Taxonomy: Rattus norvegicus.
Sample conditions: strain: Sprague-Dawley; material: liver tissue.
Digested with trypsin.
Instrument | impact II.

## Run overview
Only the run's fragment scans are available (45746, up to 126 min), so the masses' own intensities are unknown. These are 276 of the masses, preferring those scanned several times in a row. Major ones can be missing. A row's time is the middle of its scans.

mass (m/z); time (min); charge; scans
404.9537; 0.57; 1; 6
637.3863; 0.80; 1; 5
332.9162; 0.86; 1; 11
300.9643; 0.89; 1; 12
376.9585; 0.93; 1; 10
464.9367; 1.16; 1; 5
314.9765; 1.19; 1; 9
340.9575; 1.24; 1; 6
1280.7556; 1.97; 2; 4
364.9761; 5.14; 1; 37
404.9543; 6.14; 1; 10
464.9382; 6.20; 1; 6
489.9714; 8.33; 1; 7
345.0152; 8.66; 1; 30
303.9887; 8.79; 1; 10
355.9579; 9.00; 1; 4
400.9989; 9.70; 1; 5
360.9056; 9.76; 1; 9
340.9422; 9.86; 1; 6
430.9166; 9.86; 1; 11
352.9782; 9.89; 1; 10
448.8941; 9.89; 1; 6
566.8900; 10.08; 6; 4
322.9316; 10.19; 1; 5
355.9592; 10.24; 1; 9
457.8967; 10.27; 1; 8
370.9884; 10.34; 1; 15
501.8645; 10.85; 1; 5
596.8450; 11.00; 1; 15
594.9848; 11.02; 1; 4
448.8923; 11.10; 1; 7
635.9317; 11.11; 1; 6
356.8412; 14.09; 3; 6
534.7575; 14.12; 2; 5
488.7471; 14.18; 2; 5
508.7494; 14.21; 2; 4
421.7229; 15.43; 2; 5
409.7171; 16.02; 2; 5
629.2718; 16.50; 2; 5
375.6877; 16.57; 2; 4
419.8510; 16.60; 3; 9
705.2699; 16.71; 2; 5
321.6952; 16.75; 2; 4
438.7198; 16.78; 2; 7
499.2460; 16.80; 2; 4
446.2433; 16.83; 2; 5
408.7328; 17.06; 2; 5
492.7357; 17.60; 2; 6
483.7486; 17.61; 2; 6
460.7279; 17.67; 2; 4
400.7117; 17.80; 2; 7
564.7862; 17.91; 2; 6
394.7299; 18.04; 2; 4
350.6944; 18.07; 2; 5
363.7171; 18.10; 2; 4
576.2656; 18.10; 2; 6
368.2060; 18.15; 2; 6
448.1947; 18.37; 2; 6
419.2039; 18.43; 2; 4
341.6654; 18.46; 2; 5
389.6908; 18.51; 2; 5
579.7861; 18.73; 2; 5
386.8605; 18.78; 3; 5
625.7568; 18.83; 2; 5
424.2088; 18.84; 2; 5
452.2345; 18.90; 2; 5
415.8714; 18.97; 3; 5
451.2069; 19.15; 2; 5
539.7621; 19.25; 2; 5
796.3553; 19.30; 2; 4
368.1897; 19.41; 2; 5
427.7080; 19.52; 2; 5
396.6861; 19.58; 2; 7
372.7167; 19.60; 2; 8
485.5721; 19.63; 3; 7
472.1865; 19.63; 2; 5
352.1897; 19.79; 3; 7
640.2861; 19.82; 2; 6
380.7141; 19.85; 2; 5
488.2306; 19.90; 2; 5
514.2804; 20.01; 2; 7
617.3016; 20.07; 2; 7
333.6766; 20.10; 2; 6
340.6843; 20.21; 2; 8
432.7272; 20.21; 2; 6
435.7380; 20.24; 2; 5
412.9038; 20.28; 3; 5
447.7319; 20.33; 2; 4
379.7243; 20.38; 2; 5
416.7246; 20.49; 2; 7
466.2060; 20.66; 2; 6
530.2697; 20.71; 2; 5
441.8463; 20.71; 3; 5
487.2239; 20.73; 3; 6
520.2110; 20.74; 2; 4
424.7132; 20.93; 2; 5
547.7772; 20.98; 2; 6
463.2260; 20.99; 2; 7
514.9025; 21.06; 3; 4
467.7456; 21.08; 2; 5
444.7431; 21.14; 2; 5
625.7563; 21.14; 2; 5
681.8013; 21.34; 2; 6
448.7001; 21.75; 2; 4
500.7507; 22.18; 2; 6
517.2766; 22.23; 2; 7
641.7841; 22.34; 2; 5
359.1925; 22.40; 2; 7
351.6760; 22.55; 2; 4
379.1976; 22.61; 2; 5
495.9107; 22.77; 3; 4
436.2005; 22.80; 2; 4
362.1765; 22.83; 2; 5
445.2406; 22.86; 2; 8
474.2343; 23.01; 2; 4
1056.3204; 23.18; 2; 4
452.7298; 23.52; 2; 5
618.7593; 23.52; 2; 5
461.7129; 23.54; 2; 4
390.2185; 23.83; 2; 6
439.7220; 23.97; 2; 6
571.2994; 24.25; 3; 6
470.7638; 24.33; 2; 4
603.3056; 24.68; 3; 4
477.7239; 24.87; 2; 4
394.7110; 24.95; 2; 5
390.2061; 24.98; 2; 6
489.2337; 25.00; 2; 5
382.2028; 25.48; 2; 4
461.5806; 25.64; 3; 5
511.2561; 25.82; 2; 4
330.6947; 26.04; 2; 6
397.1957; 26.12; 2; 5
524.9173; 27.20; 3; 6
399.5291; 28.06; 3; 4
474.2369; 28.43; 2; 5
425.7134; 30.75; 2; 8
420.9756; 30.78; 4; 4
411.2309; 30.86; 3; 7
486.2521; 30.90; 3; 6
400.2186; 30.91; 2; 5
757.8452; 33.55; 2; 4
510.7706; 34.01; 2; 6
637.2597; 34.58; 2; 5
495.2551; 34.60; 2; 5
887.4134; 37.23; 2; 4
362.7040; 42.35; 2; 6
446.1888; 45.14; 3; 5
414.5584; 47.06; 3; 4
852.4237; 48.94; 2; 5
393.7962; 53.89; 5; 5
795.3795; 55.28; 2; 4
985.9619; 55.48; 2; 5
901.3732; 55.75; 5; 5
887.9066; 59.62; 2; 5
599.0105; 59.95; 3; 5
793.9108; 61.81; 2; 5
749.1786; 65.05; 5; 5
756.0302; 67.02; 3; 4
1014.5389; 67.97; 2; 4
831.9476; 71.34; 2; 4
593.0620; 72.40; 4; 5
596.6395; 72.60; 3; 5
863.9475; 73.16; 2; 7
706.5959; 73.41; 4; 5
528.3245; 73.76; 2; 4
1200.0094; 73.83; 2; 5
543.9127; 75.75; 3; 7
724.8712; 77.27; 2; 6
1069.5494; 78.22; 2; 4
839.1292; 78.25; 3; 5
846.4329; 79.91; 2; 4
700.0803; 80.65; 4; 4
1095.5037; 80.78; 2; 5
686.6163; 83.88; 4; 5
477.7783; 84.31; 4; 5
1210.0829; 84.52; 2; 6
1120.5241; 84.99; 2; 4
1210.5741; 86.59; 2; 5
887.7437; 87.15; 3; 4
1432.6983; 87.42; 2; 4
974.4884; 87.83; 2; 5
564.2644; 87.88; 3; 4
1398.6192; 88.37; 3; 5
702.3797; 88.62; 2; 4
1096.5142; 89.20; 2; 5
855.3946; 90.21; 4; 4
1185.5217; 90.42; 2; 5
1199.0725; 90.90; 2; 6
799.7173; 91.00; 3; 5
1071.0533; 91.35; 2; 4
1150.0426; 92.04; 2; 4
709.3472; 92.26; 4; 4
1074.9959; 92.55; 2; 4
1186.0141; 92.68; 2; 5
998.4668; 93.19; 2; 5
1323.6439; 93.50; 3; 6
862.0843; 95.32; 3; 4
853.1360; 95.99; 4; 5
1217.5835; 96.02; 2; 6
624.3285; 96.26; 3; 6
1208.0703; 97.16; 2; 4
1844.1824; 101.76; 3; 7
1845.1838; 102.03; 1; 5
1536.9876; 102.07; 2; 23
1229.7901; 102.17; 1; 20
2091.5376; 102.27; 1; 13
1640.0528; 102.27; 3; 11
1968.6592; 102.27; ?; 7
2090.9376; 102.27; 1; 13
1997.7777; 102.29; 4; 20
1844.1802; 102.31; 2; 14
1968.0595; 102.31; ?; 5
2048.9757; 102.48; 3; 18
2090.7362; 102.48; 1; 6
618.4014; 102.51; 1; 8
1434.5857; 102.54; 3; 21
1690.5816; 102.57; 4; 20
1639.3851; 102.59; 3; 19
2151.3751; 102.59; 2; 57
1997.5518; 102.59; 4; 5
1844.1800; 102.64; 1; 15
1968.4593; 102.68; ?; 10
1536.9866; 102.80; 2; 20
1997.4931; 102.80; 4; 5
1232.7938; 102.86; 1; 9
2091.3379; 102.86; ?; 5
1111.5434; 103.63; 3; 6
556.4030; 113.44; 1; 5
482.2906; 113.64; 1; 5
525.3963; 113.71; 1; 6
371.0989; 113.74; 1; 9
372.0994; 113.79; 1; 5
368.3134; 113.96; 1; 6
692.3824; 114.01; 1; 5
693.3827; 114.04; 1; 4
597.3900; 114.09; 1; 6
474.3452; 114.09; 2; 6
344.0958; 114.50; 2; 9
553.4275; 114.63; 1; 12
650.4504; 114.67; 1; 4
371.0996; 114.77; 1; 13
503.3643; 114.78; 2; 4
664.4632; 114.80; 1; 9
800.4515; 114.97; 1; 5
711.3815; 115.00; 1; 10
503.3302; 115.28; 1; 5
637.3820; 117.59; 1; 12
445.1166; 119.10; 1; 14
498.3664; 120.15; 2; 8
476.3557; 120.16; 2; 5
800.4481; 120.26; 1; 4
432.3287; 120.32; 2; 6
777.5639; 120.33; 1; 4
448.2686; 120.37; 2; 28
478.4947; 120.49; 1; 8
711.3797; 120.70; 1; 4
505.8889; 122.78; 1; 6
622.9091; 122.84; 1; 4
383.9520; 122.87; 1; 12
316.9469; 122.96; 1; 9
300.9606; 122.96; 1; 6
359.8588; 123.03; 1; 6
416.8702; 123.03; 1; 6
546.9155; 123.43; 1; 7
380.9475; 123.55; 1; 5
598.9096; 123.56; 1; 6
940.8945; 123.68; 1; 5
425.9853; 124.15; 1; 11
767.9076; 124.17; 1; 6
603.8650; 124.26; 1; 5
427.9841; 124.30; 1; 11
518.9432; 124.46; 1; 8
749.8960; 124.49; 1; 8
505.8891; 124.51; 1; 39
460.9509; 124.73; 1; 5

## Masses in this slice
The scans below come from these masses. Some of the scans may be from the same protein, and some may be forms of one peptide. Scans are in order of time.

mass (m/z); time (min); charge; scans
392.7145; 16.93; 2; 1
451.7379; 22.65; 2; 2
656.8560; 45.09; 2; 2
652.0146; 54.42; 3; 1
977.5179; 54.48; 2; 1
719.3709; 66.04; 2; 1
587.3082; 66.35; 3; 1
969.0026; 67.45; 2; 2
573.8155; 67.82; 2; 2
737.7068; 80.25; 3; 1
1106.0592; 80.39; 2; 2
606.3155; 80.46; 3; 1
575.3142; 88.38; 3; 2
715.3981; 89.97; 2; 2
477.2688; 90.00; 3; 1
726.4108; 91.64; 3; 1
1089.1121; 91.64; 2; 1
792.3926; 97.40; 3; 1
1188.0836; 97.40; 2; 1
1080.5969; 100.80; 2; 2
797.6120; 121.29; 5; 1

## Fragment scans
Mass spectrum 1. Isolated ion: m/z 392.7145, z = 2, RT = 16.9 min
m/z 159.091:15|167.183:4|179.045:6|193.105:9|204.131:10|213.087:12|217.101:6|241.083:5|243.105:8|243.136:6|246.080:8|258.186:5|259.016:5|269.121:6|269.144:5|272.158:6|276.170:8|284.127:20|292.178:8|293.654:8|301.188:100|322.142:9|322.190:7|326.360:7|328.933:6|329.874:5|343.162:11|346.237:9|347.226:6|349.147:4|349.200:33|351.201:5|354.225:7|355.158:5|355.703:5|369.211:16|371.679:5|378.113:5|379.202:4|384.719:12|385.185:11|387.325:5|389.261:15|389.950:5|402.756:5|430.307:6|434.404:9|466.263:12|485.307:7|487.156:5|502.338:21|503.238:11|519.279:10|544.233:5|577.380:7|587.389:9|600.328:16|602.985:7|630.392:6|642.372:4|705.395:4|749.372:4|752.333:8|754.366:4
Matched peaks: y3 = 301.19; y7(2+) = 349.20; y6 = 600.33; y2 = 204.13; y5 = 485.31
Proposed peptide: SPDAIPGK
Estimated confidence: 0.98
Protein: Fatty acid synthase (Fasn, P12785)

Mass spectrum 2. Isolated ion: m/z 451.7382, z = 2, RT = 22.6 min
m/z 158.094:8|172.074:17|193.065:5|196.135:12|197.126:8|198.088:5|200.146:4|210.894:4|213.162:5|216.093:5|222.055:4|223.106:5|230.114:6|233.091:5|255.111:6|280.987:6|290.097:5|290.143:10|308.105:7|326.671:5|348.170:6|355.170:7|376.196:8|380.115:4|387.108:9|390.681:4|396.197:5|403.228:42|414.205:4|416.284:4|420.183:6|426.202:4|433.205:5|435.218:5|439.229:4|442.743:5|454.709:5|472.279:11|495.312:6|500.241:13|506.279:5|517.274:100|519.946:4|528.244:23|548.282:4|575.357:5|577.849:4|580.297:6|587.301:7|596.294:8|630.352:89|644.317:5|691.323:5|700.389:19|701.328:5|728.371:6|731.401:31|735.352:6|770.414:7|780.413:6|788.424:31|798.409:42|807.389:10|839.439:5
Matched peaks: y4 = 517.27; y5 = 630.35; y3 = 403.23; y6 = 731.40; y7 = 788.42; b2 = 172.07; b5 = 500.24; y2 = 290.14; y1-NH3 = 158.09; b6-NH3 = 596.29; y7-H2O = 770.41; b7 = 728.37; b3-H2O = 255.11
Proposed peptide: NGTLNLDR
Estimated confidence: 0.99
Protein: Fatty acid synthase (Fasn, P12785)

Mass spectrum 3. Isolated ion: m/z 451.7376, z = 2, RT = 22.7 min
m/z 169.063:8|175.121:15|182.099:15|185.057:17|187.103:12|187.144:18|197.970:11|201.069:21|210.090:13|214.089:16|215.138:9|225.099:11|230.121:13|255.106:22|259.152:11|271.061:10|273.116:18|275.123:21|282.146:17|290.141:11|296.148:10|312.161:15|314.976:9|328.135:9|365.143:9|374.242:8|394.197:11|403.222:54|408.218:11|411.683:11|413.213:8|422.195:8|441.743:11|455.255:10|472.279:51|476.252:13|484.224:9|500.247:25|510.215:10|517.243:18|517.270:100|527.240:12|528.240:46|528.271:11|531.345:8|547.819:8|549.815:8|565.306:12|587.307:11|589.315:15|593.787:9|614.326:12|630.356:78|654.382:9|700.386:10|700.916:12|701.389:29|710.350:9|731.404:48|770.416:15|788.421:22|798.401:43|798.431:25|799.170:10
The same precursor as scan 2 and at about the same time. Shared peaks include that scan's b5, y2, y3, y4, y5, y6 and y7.
Matched peaks: y4 = 517.27; y5 = 630.36; y3 = 403.22; y6 = 731.40; b5 = 500.25; b3-H2O = 255.11; y7 = 788.42; b3 = 273.12; y7-H2O = 770.42; y1 = 175.12; y2 = 290.14; b7-H2O = 710.35
Proposed peptide: NGTLNLDR
Estimated confidence: 0.99
Protein: Fatty acid synthase (Fasn, P12785)

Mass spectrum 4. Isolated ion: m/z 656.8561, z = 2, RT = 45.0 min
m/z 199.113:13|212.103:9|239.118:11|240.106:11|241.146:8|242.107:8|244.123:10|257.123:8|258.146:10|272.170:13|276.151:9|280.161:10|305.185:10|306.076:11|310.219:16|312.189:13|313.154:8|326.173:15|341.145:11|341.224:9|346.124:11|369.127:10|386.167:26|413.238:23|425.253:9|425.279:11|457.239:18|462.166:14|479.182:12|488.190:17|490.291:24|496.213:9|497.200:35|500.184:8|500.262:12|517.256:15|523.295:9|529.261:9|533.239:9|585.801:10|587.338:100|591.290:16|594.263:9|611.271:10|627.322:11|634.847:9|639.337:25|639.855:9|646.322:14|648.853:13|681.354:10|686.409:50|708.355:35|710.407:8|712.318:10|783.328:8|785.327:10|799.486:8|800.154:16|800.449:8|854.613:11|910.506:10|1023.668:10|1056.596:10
Matched peaks: y5 = 587.34; y6 = 686.41; b4-NH3 = 497.20; b6-H2O = 708.36; b3 = 386.17; y4 = 490.29; b2-H2O = 239.12; b5 = 627.32; y9 = 1056.60; y2-H2O = 258.15; y2 = 276.15; b4-H2O = 496.21; b2 = 257.12; y7 = 799.49
Proposed peptide: QQEQLVPTLEK
Estimated confidence: 0.99
Protein: Fatty acid synthase (Fasn, P12785)

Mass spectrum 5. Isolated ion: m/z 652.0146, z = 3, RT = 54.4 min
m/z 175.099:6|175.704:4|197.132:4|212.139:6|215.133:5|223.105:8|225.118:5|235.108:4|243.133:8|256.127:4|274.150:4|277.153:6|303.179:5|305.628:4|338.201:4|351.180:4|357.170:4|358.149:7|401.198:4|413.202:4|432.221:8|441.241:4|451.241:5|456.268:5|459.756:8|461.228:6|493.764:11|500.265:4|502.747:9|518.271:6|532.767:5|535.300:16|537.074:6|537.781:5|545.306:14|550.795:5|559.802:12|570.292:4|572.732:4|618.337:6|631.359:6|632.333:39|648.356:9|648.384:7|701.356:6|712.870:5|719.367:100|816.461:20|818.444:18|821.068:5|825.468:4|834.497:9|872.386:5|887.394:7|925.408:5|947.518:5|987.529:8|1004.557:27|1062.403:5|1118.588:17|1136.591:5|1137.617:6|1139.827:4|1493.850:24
Matched peaks: y7 = 719.37; y6 = 632.33; b10-H2O = 1004.56; b8-H2O = 816.46; y8 = 818.44; b11-H2O = 1118.59; b5 = 535.30; y5 = 545.31; b11-H2O(2+) = 559.80; b8 = 834.50; internal LE = 243.13; b9-NH3(2+) = 459.76; y4 = 432.22; b6 = 648.38; y7-H2O = 701.36; b12(2+) = 618.34; b5-NH3 = 518.27; b6-NH3 = 631.36; y3 = 303.18; b11 = 1136.59; y7-H2O(2+) = 351.18
Proposed peptide: QGIHVLVSTSNVSSLEGAR
Estimated confidence: 0.99
Protein: Fatty acid synthase (Fasn, P12785)

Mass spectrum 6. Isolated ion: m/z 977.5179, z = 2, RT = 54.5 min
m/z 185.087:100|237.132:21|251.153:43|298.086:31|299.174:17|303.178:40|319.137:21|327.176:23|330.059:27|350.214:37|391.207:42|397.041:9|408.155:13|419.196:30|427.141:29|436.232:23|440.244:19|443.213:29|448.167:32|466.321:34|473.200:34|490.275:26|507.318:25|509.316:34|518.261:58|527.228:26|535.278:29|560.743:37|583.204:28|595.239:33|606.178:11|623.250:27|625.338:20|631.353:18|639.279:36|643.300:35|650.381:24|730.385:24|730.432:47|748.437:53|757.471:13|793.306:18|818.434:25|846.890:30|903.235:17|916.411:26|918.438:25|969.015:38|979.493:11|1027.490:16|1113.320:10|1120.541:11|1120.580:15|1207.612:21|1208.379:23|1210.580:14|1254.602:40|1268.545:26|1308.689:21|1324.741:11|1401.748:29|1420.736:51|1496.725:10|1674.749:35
Matched peaks: b7-NH3 = 730.43; y3 = 303.18; parent-NH3(2+) = 969.02; b4-NH3 = 419.20; y14-H2O = 1401.75; y8 = 818.43; b4 = 436.23; y12 = 1207.61; b6-NH3 = 631.35; b3 = 299.17; y11 = 1120.54
Proposed peptide: QGIHVLVSTSNVSSLEGAR
Estimated confidence: 0.90
Protein: Fatty acid synthase (Fasn, P12785)

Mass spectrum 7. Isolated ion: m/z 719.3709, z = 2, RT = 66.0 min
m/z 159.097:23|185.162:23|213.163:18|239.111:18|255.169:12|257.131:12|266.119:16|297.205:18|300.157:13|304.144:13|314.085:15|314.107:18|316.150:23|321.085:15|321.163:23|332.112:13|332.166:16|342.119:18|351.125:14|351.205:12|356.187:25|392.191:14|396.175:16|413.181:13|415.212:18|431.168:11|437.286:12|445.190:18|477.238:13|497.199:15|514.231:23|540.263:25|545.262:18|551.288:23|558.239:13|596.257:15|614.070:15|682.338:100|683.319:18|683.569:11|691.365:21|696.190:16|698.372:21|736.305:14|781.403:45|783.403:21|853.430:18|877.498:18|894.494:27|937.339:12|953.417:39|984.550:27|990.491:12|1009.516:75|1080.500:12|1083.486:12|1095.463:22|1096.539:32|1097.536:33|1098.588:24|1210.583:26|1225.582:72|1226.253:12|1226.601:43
Matched peaks: y5 = 682.34; y8 = 1009.52; y10 = 1225.58; y6 = 781.40; y9+i = 1097.54; y9 = 1096.54; y7 = 894.49; y9-NH3(2+) = 540.26; y4 = 551.29; a2 = 185.16; internal SDL = 316.15; internal LESD = 445.19; b2 = 213.16; internal ESD = 332.11
Proposed peptide: VLESDLVMNVYR
Estimated confidence: 0.99
Protein: Fatty acid synthase (Fasn, P12785)

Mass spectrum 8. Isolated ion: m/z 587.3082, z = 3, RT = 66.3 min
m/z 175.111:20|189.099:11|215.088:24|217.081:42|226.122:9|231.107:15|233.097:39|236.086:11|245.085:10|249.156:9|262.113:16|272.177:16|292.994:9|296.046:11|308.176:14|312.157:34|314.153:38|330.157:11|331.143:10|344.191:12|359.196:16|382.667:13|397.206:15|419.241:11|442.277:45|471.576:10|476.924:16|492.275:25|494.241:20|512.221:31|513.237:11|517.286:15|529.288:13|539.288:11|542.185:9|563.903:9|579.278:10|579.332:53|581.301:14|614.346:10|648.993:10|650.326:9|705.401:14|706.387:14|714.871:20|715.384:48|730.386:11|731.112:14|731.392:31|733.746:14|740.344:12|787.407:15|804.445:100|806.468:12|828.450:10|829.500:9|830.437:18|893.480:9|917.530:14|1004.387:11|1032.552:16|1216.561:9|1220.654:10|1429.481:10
Matched peaks: y7 = 804.45; y5 = 579.33; y4 = 442.28; b2 = 233.10; b3-H2O = 314.15; b2-H2O = 215.09; y13(2+) = 714.87; y13(3+) = 476.92; y9 = 1032.55; internal PGLE = 397.21; y7-NH3 = 787.41; y8 = 917.53; y10(2+) = 581.30
Proposed peptide: MTVPGLEDLPQHGLPR
Estimated confidence: 0.99
Protein: Fatty acid synthase (Fasn, P12785)

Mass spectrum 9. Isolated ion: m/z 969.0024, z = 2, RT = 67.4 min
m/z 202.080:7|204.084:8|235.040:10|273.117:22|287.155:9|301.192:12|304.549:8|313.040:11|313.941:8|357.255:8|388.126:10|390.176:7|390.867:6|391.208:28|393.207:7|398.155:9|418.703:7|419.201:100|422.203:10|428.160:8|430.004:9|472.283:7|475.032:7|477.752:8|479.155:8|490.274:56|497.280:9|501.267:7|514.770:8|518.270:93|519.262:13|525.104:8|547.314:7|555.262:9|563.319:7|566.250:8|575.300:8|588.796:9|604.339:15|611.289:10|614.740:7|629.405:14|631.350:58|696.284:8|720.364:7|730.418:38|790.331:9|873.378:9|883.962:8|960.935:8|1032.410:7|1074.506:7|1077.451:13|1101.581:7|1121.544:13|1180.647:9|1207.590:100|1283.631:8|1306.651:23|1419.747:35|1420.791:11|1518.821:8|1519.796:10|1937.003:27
Matched peaks: y12 = 1207.59; b4 = 419.20; b5 = 518.27; b6 = 631.35; a5 = 490.27; b7 = 730.42; y14 = 1419.75; a4 = 391.21; parent = 1937.00; y13 = 1306.65; y15 = 1518.82; b11-H2O = 1101.58; internal SN = 202.08
Proposed peptide: [-17.0265]-QGIHVLVSTSNVSSLEGAR
Estimated confidence: 0.60
Protein: Fatty acid synthase (Fasn, P12785), if the peptide is right

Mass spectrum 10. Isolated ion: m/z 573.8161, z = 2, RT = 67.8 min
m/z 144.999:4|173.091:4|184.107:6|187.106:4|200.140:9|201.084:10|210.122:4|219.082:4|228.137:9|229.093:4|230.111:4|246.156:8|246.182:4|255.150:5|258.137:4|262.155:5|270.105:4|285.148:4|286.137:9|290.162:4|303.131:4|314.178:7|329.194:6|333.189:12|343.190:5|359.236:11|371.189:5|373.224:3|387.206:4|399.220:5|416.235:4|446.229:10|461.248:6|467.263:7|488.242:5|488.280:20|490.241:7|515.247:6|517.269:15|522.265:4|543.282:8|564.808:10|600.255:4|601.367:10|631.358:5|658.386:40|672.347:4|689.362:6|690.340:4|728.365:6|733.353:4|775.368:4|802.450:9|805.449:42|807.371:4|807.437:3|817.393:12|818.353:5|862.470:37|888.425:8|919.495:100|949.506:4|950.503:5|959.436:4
Matched peaks: y9 = 919.50; y7 = 805.45; y6 = 658.39; y8 = 862.47; y4 = 488.28; y3 = 359.24; parent-H2O(2+) = 564.81; y5 = 601.37; b3 = 228.14; a3 = 200.14; y2 = 246.16; b3-H2O = 210.12
Proposed peptide: GGLGGFGLELAR
Estimated confidence: 0.99
Protein: Fatty acid synthase (Fasn, P12785)

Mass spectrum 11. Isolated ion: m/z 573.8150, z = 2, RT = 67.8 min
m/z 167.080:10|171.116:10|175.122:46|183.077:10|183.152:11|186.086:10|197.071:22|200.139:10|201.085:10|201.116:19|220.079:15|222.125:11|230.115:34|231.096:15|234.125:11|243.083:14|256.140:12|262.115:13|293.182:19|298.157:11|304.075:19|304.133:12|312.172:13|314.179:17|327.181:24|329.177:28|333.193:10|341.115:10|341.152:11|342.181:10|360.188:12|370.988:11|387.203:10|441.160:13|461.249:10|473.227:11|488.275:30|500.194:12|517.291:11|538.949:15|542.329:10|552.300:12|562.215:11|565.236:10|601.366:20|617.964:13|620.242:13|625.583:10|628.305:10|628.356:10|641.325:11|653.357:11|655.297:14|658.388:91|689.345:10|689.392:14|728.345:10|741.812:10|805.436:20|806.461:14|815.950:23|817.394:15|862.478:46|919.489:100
The same precursor as scan 10 and at about the same time. Shared peaks include scan 10's y4, y5, y6, y8 and y9.
Matched peaks: y9 = 919.49; y6 = 658.39; y1 = 175.12; y8 = 862.48; y4 = 488.28; y5 = 601.37; a3 = 200.14; b5 = 342.18
Proposed peptide: GGLGGFGLELAR
Estimated confidence: 0.99
Protein: Fatty acid synthase (Fasn, P12785)

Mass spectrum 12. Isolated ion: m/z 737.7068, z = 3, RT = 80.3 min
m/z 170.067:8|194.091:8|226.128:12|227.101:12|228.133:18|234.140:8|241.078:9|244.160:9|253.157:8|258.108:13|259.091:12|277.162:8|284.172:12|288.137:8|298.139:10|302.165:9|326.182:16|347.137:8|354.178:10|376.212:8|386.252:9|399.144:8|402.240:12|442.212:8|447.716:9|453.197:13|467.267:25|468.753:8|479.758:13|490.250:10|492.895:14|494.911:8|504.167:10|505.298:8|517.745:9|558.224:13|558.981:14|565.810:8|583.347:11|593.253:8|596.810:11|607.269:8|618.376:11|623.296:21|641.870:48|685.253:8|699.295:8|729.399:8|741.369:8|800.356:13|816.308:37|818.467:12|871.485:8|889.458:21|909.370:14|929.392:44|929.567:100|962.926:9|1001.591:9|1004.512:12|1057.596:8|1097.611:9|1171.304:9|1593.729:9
Matched peaks: y9 = 929.57; y13(2+) = 641.87; b8 = 929.39; b7 = 816.31; b2 = 259.09; internal PTLISA = 583.35; y6 = 618.38; internal PEA = 298.14; internal PGAQ = 354.18; b2-H2O = 241.08; b15 = 1593.73; y5 = 505.30; y5(2+) = 253.16
Proposed peptide: EEEPEAMLPGAQPTLISAISK
Estimated confidence: 0.90
Protein: Fatty acid synthase (Fasn, P12785)

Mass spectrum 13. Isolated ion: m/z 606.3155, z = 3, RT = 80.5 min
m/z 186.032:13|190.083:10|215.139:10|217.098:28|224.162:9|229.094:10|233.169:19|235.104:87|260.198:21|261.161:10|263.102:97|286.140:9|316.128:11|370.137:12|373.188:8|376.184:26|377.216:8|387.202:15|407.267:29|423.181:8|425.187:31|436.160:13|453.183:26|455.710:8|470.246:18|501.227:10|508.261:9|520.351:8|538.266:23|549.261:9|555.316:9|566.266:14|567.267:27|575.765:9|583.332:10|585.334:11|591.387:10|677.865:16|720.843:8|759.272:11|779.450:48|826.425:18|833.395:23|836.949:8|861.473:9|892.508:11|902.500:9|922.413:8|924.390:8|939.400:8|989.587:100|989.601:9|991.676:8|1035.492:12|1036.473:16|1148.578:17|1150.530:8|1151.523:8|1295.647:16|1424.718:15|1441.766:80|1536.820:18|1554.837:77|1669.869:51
Matched peaks: y9 = 989.59; b2 = 263.10; a2 = 235.10; y13 = 1441.77; y14 = 1554.84; y15 = 1669.87; y7 = 779.45; y3 = 407.27; b3 = 376.18; internal SNNH = 453.18; y2 = 260.20; y15-H2O(2+) = 826.43; internal PLGMA = 470.25; y14-H2O = 1536.82; y12(2+) = 677.87; y13-NH3 = 1424.72; internal SNN = 316.13; y5 = 591.39; internal IF = 261.16; internal PLGMAI = 583.33; internal NN = 229.09; y10-NH3(2+) = 555.32; internal LGMA = 373.19; y4 = 520.35
Proposed peptide: FDLSNNHPLGMAIFLK
Estimated confidence: 0.99
Protein: Fatty acid synthase (Fasn, P12785)

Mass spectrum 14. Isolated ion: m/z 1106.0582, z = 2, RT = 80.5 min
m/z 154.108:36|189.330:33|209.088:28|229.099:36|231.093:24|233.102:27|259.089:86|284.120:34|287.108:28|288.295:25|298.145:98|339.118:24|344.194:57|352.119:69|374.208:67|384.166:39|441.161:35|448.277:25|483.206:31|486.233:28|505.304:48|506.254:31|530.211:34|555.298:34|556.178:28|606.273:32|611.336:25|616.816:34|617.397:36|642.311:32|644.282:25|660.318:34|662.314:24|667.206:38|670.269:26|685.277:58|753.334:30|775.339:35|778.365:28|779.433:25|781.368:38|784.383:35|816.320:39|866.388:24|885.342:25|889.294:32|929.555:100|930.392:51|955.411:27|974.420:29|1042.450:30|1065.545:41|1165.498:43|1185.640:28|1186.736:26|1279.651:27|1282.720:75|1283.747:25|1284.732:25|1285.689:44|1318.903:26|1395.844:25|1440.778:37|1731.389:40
The same neutral mass as scan 12, at another charge and at about the same time. Recurring here: scan 12's b2, b7, y5 and y9.
Matched peaks: y9 = 929.56; b2 = 259.09; y13 = 1282.72; b6 = 685.28; y5 = 505.30; b7 = 816.32; y14 = 1395.84
Proposed peptide: EEEPEAMLPGAQPTLISAISK
Estimated confidence: 0.90
Protein: Fatty acid synthase (Fasn, P12785)

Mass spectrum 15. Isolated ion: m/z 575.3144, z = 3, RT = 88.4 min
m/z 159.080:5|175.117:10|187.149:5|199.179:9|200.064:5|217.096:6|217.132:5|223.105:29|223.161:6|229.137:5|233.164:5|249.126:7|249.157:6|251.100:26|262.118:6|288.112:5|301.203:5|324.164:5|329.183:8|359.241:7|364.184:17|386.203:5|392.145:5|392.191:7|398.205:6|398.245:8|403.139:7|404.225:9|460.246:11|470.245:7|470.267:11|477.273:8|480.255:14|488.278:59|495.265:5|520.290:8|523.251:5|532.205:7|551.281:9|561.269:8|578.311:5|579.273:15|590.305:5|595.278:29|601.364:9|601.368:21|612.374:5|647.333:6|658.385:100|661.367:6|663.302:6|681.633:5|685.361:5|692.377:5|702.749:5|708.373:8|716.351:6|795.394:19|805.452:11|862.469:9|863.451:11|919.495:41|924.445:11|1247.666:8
Compared with scan 10, the neutral mass is about 577.30 Da heavier. Shared peaks include scan 10's y3, y4, y5 and y6. Moved by the same mass: scan 10's b3 to 805.45 (b8 here).
Matched peaks: y6 = 658.39; y4 = 488.28; b10 = 919.50; a2 = 223.11; b2 = 251.10; y5 = 601.37; b3 = 364.18; y9(2+) = 460.25; b8 = 805.45; y4-H2O = 470.27; y1 = 175.12; b9 = 862.47; b4 = 477.27; y13 = 1247.67; y3 = 359.24; internal GGF = 262.12; b5 = 578.31
Proposed peptide: SYIITGGLGGFGLELAR
Estimated confidence: 0.99
Protein: Fatty acid synthase (Fasn, P12785)

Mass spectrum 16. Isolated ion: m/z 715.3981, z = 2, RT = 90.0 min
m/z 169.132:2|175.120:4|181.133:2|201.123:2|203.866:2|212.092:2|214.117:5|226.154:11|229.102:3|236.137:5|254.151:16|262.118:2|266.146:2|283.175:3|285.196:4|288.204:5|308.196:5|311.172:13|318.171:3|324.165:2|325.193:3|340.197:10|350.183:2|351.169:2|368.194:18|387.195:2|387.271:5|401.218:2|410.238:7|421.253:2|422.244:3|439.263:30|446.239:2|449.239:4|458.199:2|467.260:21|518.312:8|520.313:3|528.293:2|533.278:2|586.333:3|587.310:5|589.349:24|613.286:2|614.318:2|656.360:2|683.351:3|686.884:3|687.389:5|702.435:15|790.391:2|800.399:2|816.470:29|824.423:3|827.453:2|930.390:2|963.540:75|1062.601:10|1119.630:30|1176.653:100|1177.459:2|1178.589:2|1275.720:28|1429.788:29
Matched peaks: y11 = 1176.65; y8 = 963.54; y10 = 1119.63; a6 = 439.26; parent = 1429.79; y7 = 816.47; y12 = 1275.72; y5 = 589.35; b6 = 467.26; b5 = 368.19; b3 = 254.15; y6 = 702.44; b4 = 311.17; a3 = 226.15; a5 = 340.20; y9 = 1062.60; y4 = 518.31; internal PVGGV = 410.24; y3 = 387.27; internal VGG = 214.12; y2 = 288.20; b3-H2O = 236.14; y1 = 175.12; a7 = 586.33; a4 = 283.18; y13(2+) = 686.88; b9-NH3 = 824.42; b5-H2O = 350.18; b7 = 614.32; internal FN = 262.12; internal FNLA = 446.24
Proposed peptide: GPVGGVFNLAMVLR
Estimated confidence: 0.99
Protein: Fatty acid synthase (Fasn, P12785)

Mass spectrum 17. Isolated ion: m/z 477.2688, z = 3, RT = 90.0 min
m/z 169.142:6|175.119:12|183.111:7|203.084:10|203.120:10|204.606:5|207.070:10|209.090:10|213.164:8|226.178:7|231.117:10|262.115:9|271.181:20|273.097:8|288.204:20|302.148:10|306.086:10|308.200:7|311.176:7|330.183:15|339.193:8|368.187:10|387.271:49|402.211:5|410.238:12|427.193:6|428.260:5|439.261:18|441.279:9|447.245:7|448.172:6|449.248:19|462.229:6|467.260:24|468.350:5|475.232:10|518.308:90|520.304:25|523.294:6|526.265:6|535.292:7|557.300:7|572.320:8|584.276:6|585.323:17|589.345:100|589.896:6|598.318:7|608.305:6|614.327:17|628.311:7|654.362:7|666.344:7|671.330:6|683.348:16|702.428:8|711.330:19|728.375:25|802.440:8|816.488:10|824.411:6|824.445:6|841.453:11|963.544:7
The same neutral mass as scan 16, at another charge and at about the same time. The peaks in common include that scan's y1, y2, y3, y4, y5, y6, y7 and y8.
Matched peaks: y5 = 589.35; y4 = 518.31; y3 = 387.27; b8 = 728.38; b6 = 467.26; y2-NH3 = 271.18; y2 = 288.20; b6-H2O = 449.25; b7 = 614.33; internal PVGGV = 410.24; y1 = 175.12; b9 = 841.45; internal MV-CO = 203.12; y7 = 816.49; internal MV = 231.12; b5 = 368.19; internal AM = 203.08; y5-NH3 = 572.32; y6 = 702.43; y8 = 963.54; b4 = 311.18; y9-NH3(2+) = 523.29; b9-NH3 = 824.45
Proposed peptide: GPVGGVFNLAMVLR
Estimated confidence: 0.99
Protein: Fatty acid synthase (Fasn, P12785)

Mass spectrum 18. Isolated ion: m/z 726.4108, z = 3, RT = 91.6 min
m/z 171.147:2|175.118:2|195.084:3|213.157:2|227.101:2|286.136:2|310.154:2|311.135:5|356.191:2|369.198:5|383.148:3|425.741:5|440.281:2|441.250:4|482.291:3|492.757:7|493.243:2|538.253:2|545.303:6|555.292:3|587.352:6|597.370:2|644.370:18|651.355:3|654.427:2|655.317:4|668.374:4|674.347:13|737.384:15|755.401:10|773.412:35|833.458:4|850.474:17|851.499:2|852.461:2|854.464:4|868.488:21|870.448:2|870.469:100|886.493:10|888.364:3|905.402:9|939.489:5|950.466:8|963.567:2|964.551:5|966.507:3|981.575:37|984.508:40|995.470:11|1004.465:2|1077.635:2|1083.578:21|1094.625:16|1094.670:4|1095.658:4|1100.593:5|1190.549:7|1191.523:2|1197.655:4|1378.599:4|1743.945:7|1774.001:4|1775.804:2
Matched peaks: y8 = 870.47; y9 = 984.51; b9 = 981.58; y7 = 773.41; b8 = 868.49; y10 = 1083.58; y6 = 644.37; b8-H2O = 850.47; b7-H2O = 737.38; b7 = 755.40; y9(2+) = 492.76; y5 = 587.35; b9-NH3 = 964.55; b3-NH3 = 311.14; b10 = 1094.67; b6 = 668.37; b4 = 441.25; b5 = 555.29; b6-NH3 = 651.36; y9-H2O = 966.51; b10-NH3 = 1077.64; y1 = 175.12; b3-H2O = 310.15; b5-NH3 = 538.25; b9-H2O = 963.57; y8-H2O = 852.46; internal PE = 227.10; internal QLN = 356.19
Proposed peptide: QAQLNLSILLVNPEGPTLTR
Estimated confidence: 0.99
Protein: Fatty acid synthase (Fasn, P12785)
Likely also present: VVNDDFSQVADVLVEDGVVR [z=3] - y5 = 545.30; y6 = 674.35; y8 = 886.49; b8 = 905.40; b9 = 1004.47; y10 = 1100.59

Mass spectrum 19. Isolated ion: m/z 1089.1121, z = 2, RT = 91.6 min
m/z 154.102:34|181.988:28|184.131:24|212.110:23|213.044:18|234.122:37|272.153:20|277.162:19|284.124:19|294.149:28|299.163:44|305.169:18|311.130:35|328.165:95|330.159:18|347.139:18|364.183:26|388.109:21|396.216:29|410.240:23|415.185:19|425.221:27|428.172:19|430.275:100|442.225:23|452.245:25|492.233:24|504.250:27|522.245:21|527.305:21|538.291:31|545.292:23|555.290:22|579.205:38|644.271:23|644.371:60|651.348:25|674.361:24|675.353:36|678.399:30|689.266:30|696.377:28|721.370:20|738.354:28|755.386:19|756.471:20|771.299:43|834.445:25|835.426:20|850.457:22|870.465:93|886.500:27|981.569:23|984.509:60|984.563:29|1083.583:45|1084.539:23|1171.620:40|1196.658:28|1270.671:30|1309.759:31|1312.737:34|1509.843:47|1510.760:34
The same neutral mass as scan 18, at another charge and at about the same time. Recurring here: that scan's b5, b9, y6, y8, y9 and y10.
Matched peaks: b3 = 328.17; y8 = 870.47; y9 = 984.51; y6 = 644.37; y14 = 1509.84; y10 = 1083.58; b3-NH3 = 311.13; y12 = 1309.76; y11 = 1196.66; b6-NH3 = 651.35; b9 = 981.57; b5 = 555.29; internal PEG = 284.12
Proposed peptide: QAQLNLSILLVNPEGPTLTR
Estimated confidence: 0.90
Protein: Fatty acid synthase (Fasn, P12785)

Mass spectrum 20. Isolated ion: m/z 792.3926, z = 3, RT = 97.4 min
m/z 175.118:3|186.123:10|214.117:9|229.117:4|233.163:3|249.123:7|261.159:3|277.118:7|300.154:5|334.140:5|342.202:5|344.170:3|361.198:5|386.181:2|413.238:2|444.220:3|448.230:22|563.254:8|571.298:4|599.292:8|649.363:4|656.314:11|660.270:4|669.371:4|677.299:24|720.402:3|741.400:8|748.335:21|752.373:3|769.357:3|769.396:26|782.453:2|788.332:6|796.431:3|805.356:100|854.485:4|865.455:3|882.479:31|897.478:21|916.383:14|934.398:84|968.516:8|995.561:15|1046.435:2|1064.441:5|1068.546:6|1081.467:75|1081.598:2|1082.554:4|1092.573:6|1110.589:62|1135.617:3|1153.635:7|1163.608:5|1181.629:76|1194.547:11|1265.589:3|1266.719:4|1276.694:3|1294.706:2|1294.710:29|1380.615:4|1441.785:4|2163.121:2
Matched peaks: y7 = 805.36; y8 = 934.40; b11 = 1181.63; y9 = 1081.47; b10 = 1110.59; b8 = 882.48; b12 = 1294.71; b7 = 769.40; y5 = 677.30; y3 = 448.23; y6 = 748.34; b9 = 995.56; y8-H2O = 916.38; b6 = 656.31; y10 = 1194.55; a2 = 186.12; b2 = 214.12; a7 = 741.40; y4 = 563.25; b5 = 599.29; internal FE = 277.12; a11 = 1153.64; internal TF = 249.12; b10-H2O = 1092.57; y7-NH3 = 788.33; b11-H2O = 1163.61; y9-NH3 = 1064.44; internal LDA = 300.15; y2 = 361.20; internal LLD = 342.20; internal FEG = 334.14; a5 = 571.30; a12 = 1266.72; a8 = 854.49; y12 = 1380.62; y5-NH3 = 660.27; b13 = 1441.79; internal LD = 229.12; b12-H2O = 1276.69; internal LF = 261.16; y11 = 1265.59; y2-NH3 = 344.17; internal LF-CO = 233.16; b8-NH3 = 865.46; y1 = 175.12; b7-NH3 = 752.37; b4-H2O = 444.22; internal TFH = 386.18; internal LLDA = 413.24
Proposed peptide: NVTFHGILLDALFEGANDSWR
Estimated confidence: 0.99
Protein: Fatty acid synthase (Fasn, P12785)

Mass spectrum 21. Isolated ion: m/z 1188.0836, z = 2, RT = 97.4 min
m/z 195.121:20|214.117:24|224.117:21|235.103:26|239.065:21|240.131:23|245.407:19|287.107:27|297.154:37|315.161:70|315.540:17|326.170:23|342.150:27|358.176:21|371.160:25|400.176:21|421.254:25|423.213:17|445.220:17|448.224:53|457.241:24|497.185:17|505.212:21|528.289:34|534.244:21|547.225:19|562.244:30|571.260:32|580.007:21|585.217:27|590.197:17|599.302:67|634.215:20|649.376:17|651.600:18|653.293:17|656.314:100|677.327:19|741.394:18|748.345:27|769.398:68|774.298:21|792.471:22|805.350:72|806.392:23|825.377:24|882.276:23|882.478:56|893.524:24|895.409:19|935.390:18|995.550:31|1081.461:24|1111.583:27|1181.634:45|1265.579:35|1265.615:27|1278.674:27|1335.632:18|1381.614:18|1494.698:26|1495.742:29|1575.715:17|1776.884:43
The same neutral mass as scan 20, in a different charge state and at about the same time. Shared peaks include scan 20's b8, b9, b11, y3, y6, y7, y9 and y11.
Matched peaks: b6 = 656.31; y7 = 805.35; b3 = 315.16; b7 = 769.40; b5 = 599.30; b8 = 882.48; y3 = 448.22; b11 = 1181.63; y16 = 1776.88; b3-H2O = 297.15; y11 = 1265.58; b9 = 995.55; y6 = 748.35; internal HGIL = 421.25; y9 = 1081.46; b2 = 214.12; a7 = 741.39
Proposed peptide: NVTFHGILLDALFEGANDSWR
Estimated confidence: 0.99
Protein: Fatty acid synthase (Fasn, P12785)

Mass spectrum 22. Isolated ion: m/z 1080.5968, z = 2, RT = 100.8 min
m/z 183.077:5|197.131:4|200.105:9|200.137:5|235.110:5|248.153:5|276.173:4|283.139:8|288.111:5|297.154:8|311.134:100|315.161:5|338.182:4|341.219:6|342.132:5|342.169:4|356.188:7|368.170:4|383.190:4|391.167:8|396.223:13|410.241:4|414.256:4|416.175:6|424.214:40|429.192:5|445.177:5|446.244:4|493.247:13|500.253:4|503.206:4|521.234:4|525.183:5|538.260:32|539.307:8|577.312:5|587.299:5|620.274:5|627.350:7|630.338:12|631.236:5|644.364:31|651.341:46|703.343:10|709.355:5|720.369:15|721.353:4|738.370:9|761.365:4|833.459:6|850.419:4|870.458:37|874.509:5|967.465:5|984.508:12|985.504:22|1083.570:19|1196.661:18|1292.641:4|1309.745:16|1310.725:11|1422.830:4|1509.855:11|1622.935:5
Compared with scan 19, the neutral mass is about 17.03 Da lighter. The peaks in common include that scan's y6, y8, y9, y10, y11, y12 and y14. Shifted by that mass: that scan's b3 to 311.13, b5 to 538.26.
Matched peaks: b3 = 311.13; b6 = 651.34; b4 = 424.21; y8 = 870.46; b5 = 538.26; y6 = 644.36; y10 = 1083.57; y11 = 1196.66; y12 = 1309.75; b7-H2O = 720.37; a4 = 396.22; y9 = 984.51; y14 = 1509.86; b7 = 738.37; a3 = 283.14; internal QLN = 356.19; y6-NH3 = 627.35; b8-H2O = 833.46; y15 = 1622.94; y9-NH3 = 967.47; b2 = 183.08; y13 = 1422.83; b7-NH3 = 721.35; b5-NH3 = 521.23
Proposed peptide: [-17.0265]-QAQLNLSILLVNPEGPTLTR
Estimated confidence: 0.99
Protein: Fatty acid synthase (Fasn, P12785)

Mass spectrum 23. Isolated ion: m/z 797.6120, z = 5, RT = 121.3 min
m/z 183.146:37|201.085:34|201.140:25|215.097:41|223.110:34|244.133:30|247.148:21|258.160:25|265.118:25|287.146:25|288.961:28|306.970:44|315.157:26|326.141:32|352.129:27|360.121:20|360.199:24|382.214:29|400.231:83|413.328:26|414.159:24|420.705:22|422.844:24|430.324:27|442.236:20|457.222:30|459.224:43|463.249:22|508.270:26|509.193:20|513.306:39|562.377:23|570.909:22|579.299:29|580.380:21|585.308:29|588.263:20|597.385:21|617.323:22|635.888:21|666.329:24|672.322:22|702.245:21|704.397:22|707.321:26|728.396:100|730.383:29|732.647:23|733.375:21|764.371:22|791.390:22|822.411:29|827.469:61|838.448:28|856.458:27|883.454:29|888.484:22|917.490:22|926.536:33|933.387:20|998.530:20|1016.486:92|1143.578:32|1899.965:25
Matched peaks: y7 = 728.40; y3 = 400.23; y8 = 827.47; y4 = 513.31; y9 = 926.54; b11(3+) = 382.21; b5 = 579.30; b19 = 1899.97; b9 = 917.49; b13(3+) = 463.25; y15-H2O(2+) = 764.37; b7 = 733.38; b20-NH3(2+) = 998.53
Proposed peptide: RHDGLPGLAVQWGAIGDVGIILEAMGTNDTVVGGTLPQR
Estimated confidence: 0.90
Protein: Fatty acid synthase (Fasn, P12785)

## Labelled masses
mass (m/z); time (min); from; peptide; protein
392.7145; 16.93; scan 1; SPDAIPGK; Fasn
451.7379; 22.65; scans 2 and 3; NGTLNLDR; Fasn
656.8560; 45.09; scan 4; QQEQLVPTLEK; Fasn
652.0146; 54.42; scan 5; QGIHVLVSTSNVSSLEGAR; Fasn
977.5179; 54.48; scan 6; QGIHVLVSTSNVSSLEGAR; Fasn
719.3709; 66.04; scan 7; VLESDLVMNVYR; Fasn
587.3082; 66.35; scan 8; MTVPGLEDLPQHGLPR; Fasn
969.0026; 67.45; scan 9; [-17.0265]-QGIHVLVSTSNVSSLEGAR (uncertain); Fasn, if the peptide is right
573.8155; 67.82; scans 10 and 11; GGLGGFGLELAR; Fasn
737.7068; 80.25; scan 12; EEEPEAMLPGAQPTLISAISK; Fasn
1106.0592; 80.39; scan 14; EEEPEAMLPGAQPTLISAISK; Fasn
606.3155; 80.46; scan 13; FDLSNNHPLGMAIFLK; Fasn
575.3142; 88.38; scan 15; SYIITGGLGGFGLELAR; Fasn
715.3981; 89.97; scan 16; GPVGGVFNLAMVLR; Fasn
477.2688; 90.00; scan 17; GPVGGVFNLAMVLR; Fasn
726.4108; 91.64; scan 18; QAQLNLSILLVNPEGPTLTR; Fasn
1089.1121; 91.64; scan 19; QAQLNLSILLVNPEGPTLTR; Fasn
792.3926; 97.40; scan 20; NVTFHGILLDALFEGANDSWR; Fasn
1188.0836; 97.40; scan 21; NVTFHGILLDALFEGANDSWR; Fasn
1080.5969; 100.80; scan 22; [-17.0265]-QAQLNLSILLVNPEGPTLTR; Fasn
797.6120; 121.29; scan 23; RHDGLPGLAVQWGAIGDVGIILEAMGTNDTVVGGTLPQR; Fasn

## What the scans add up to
- Scans 1, 2, 3, 4, 5, 6, 7, 8, 10, 11, 12, 13, 14, 15, 16, 17, 18, 19, 20, 21, 22 and 23: 14 peptides of Fatty acid synthase (Fasn, P12785). These scans cover residues 1107-1117, 1160-1175, 1489-1500, 1578-1585, 1766-1802, 1852-1872, 1880-1896, 1929-1947, 1957-1970, 1991-1998, 2043-2081 and 2208-2227 of its 2505 residues. Scan 9 may belong here too.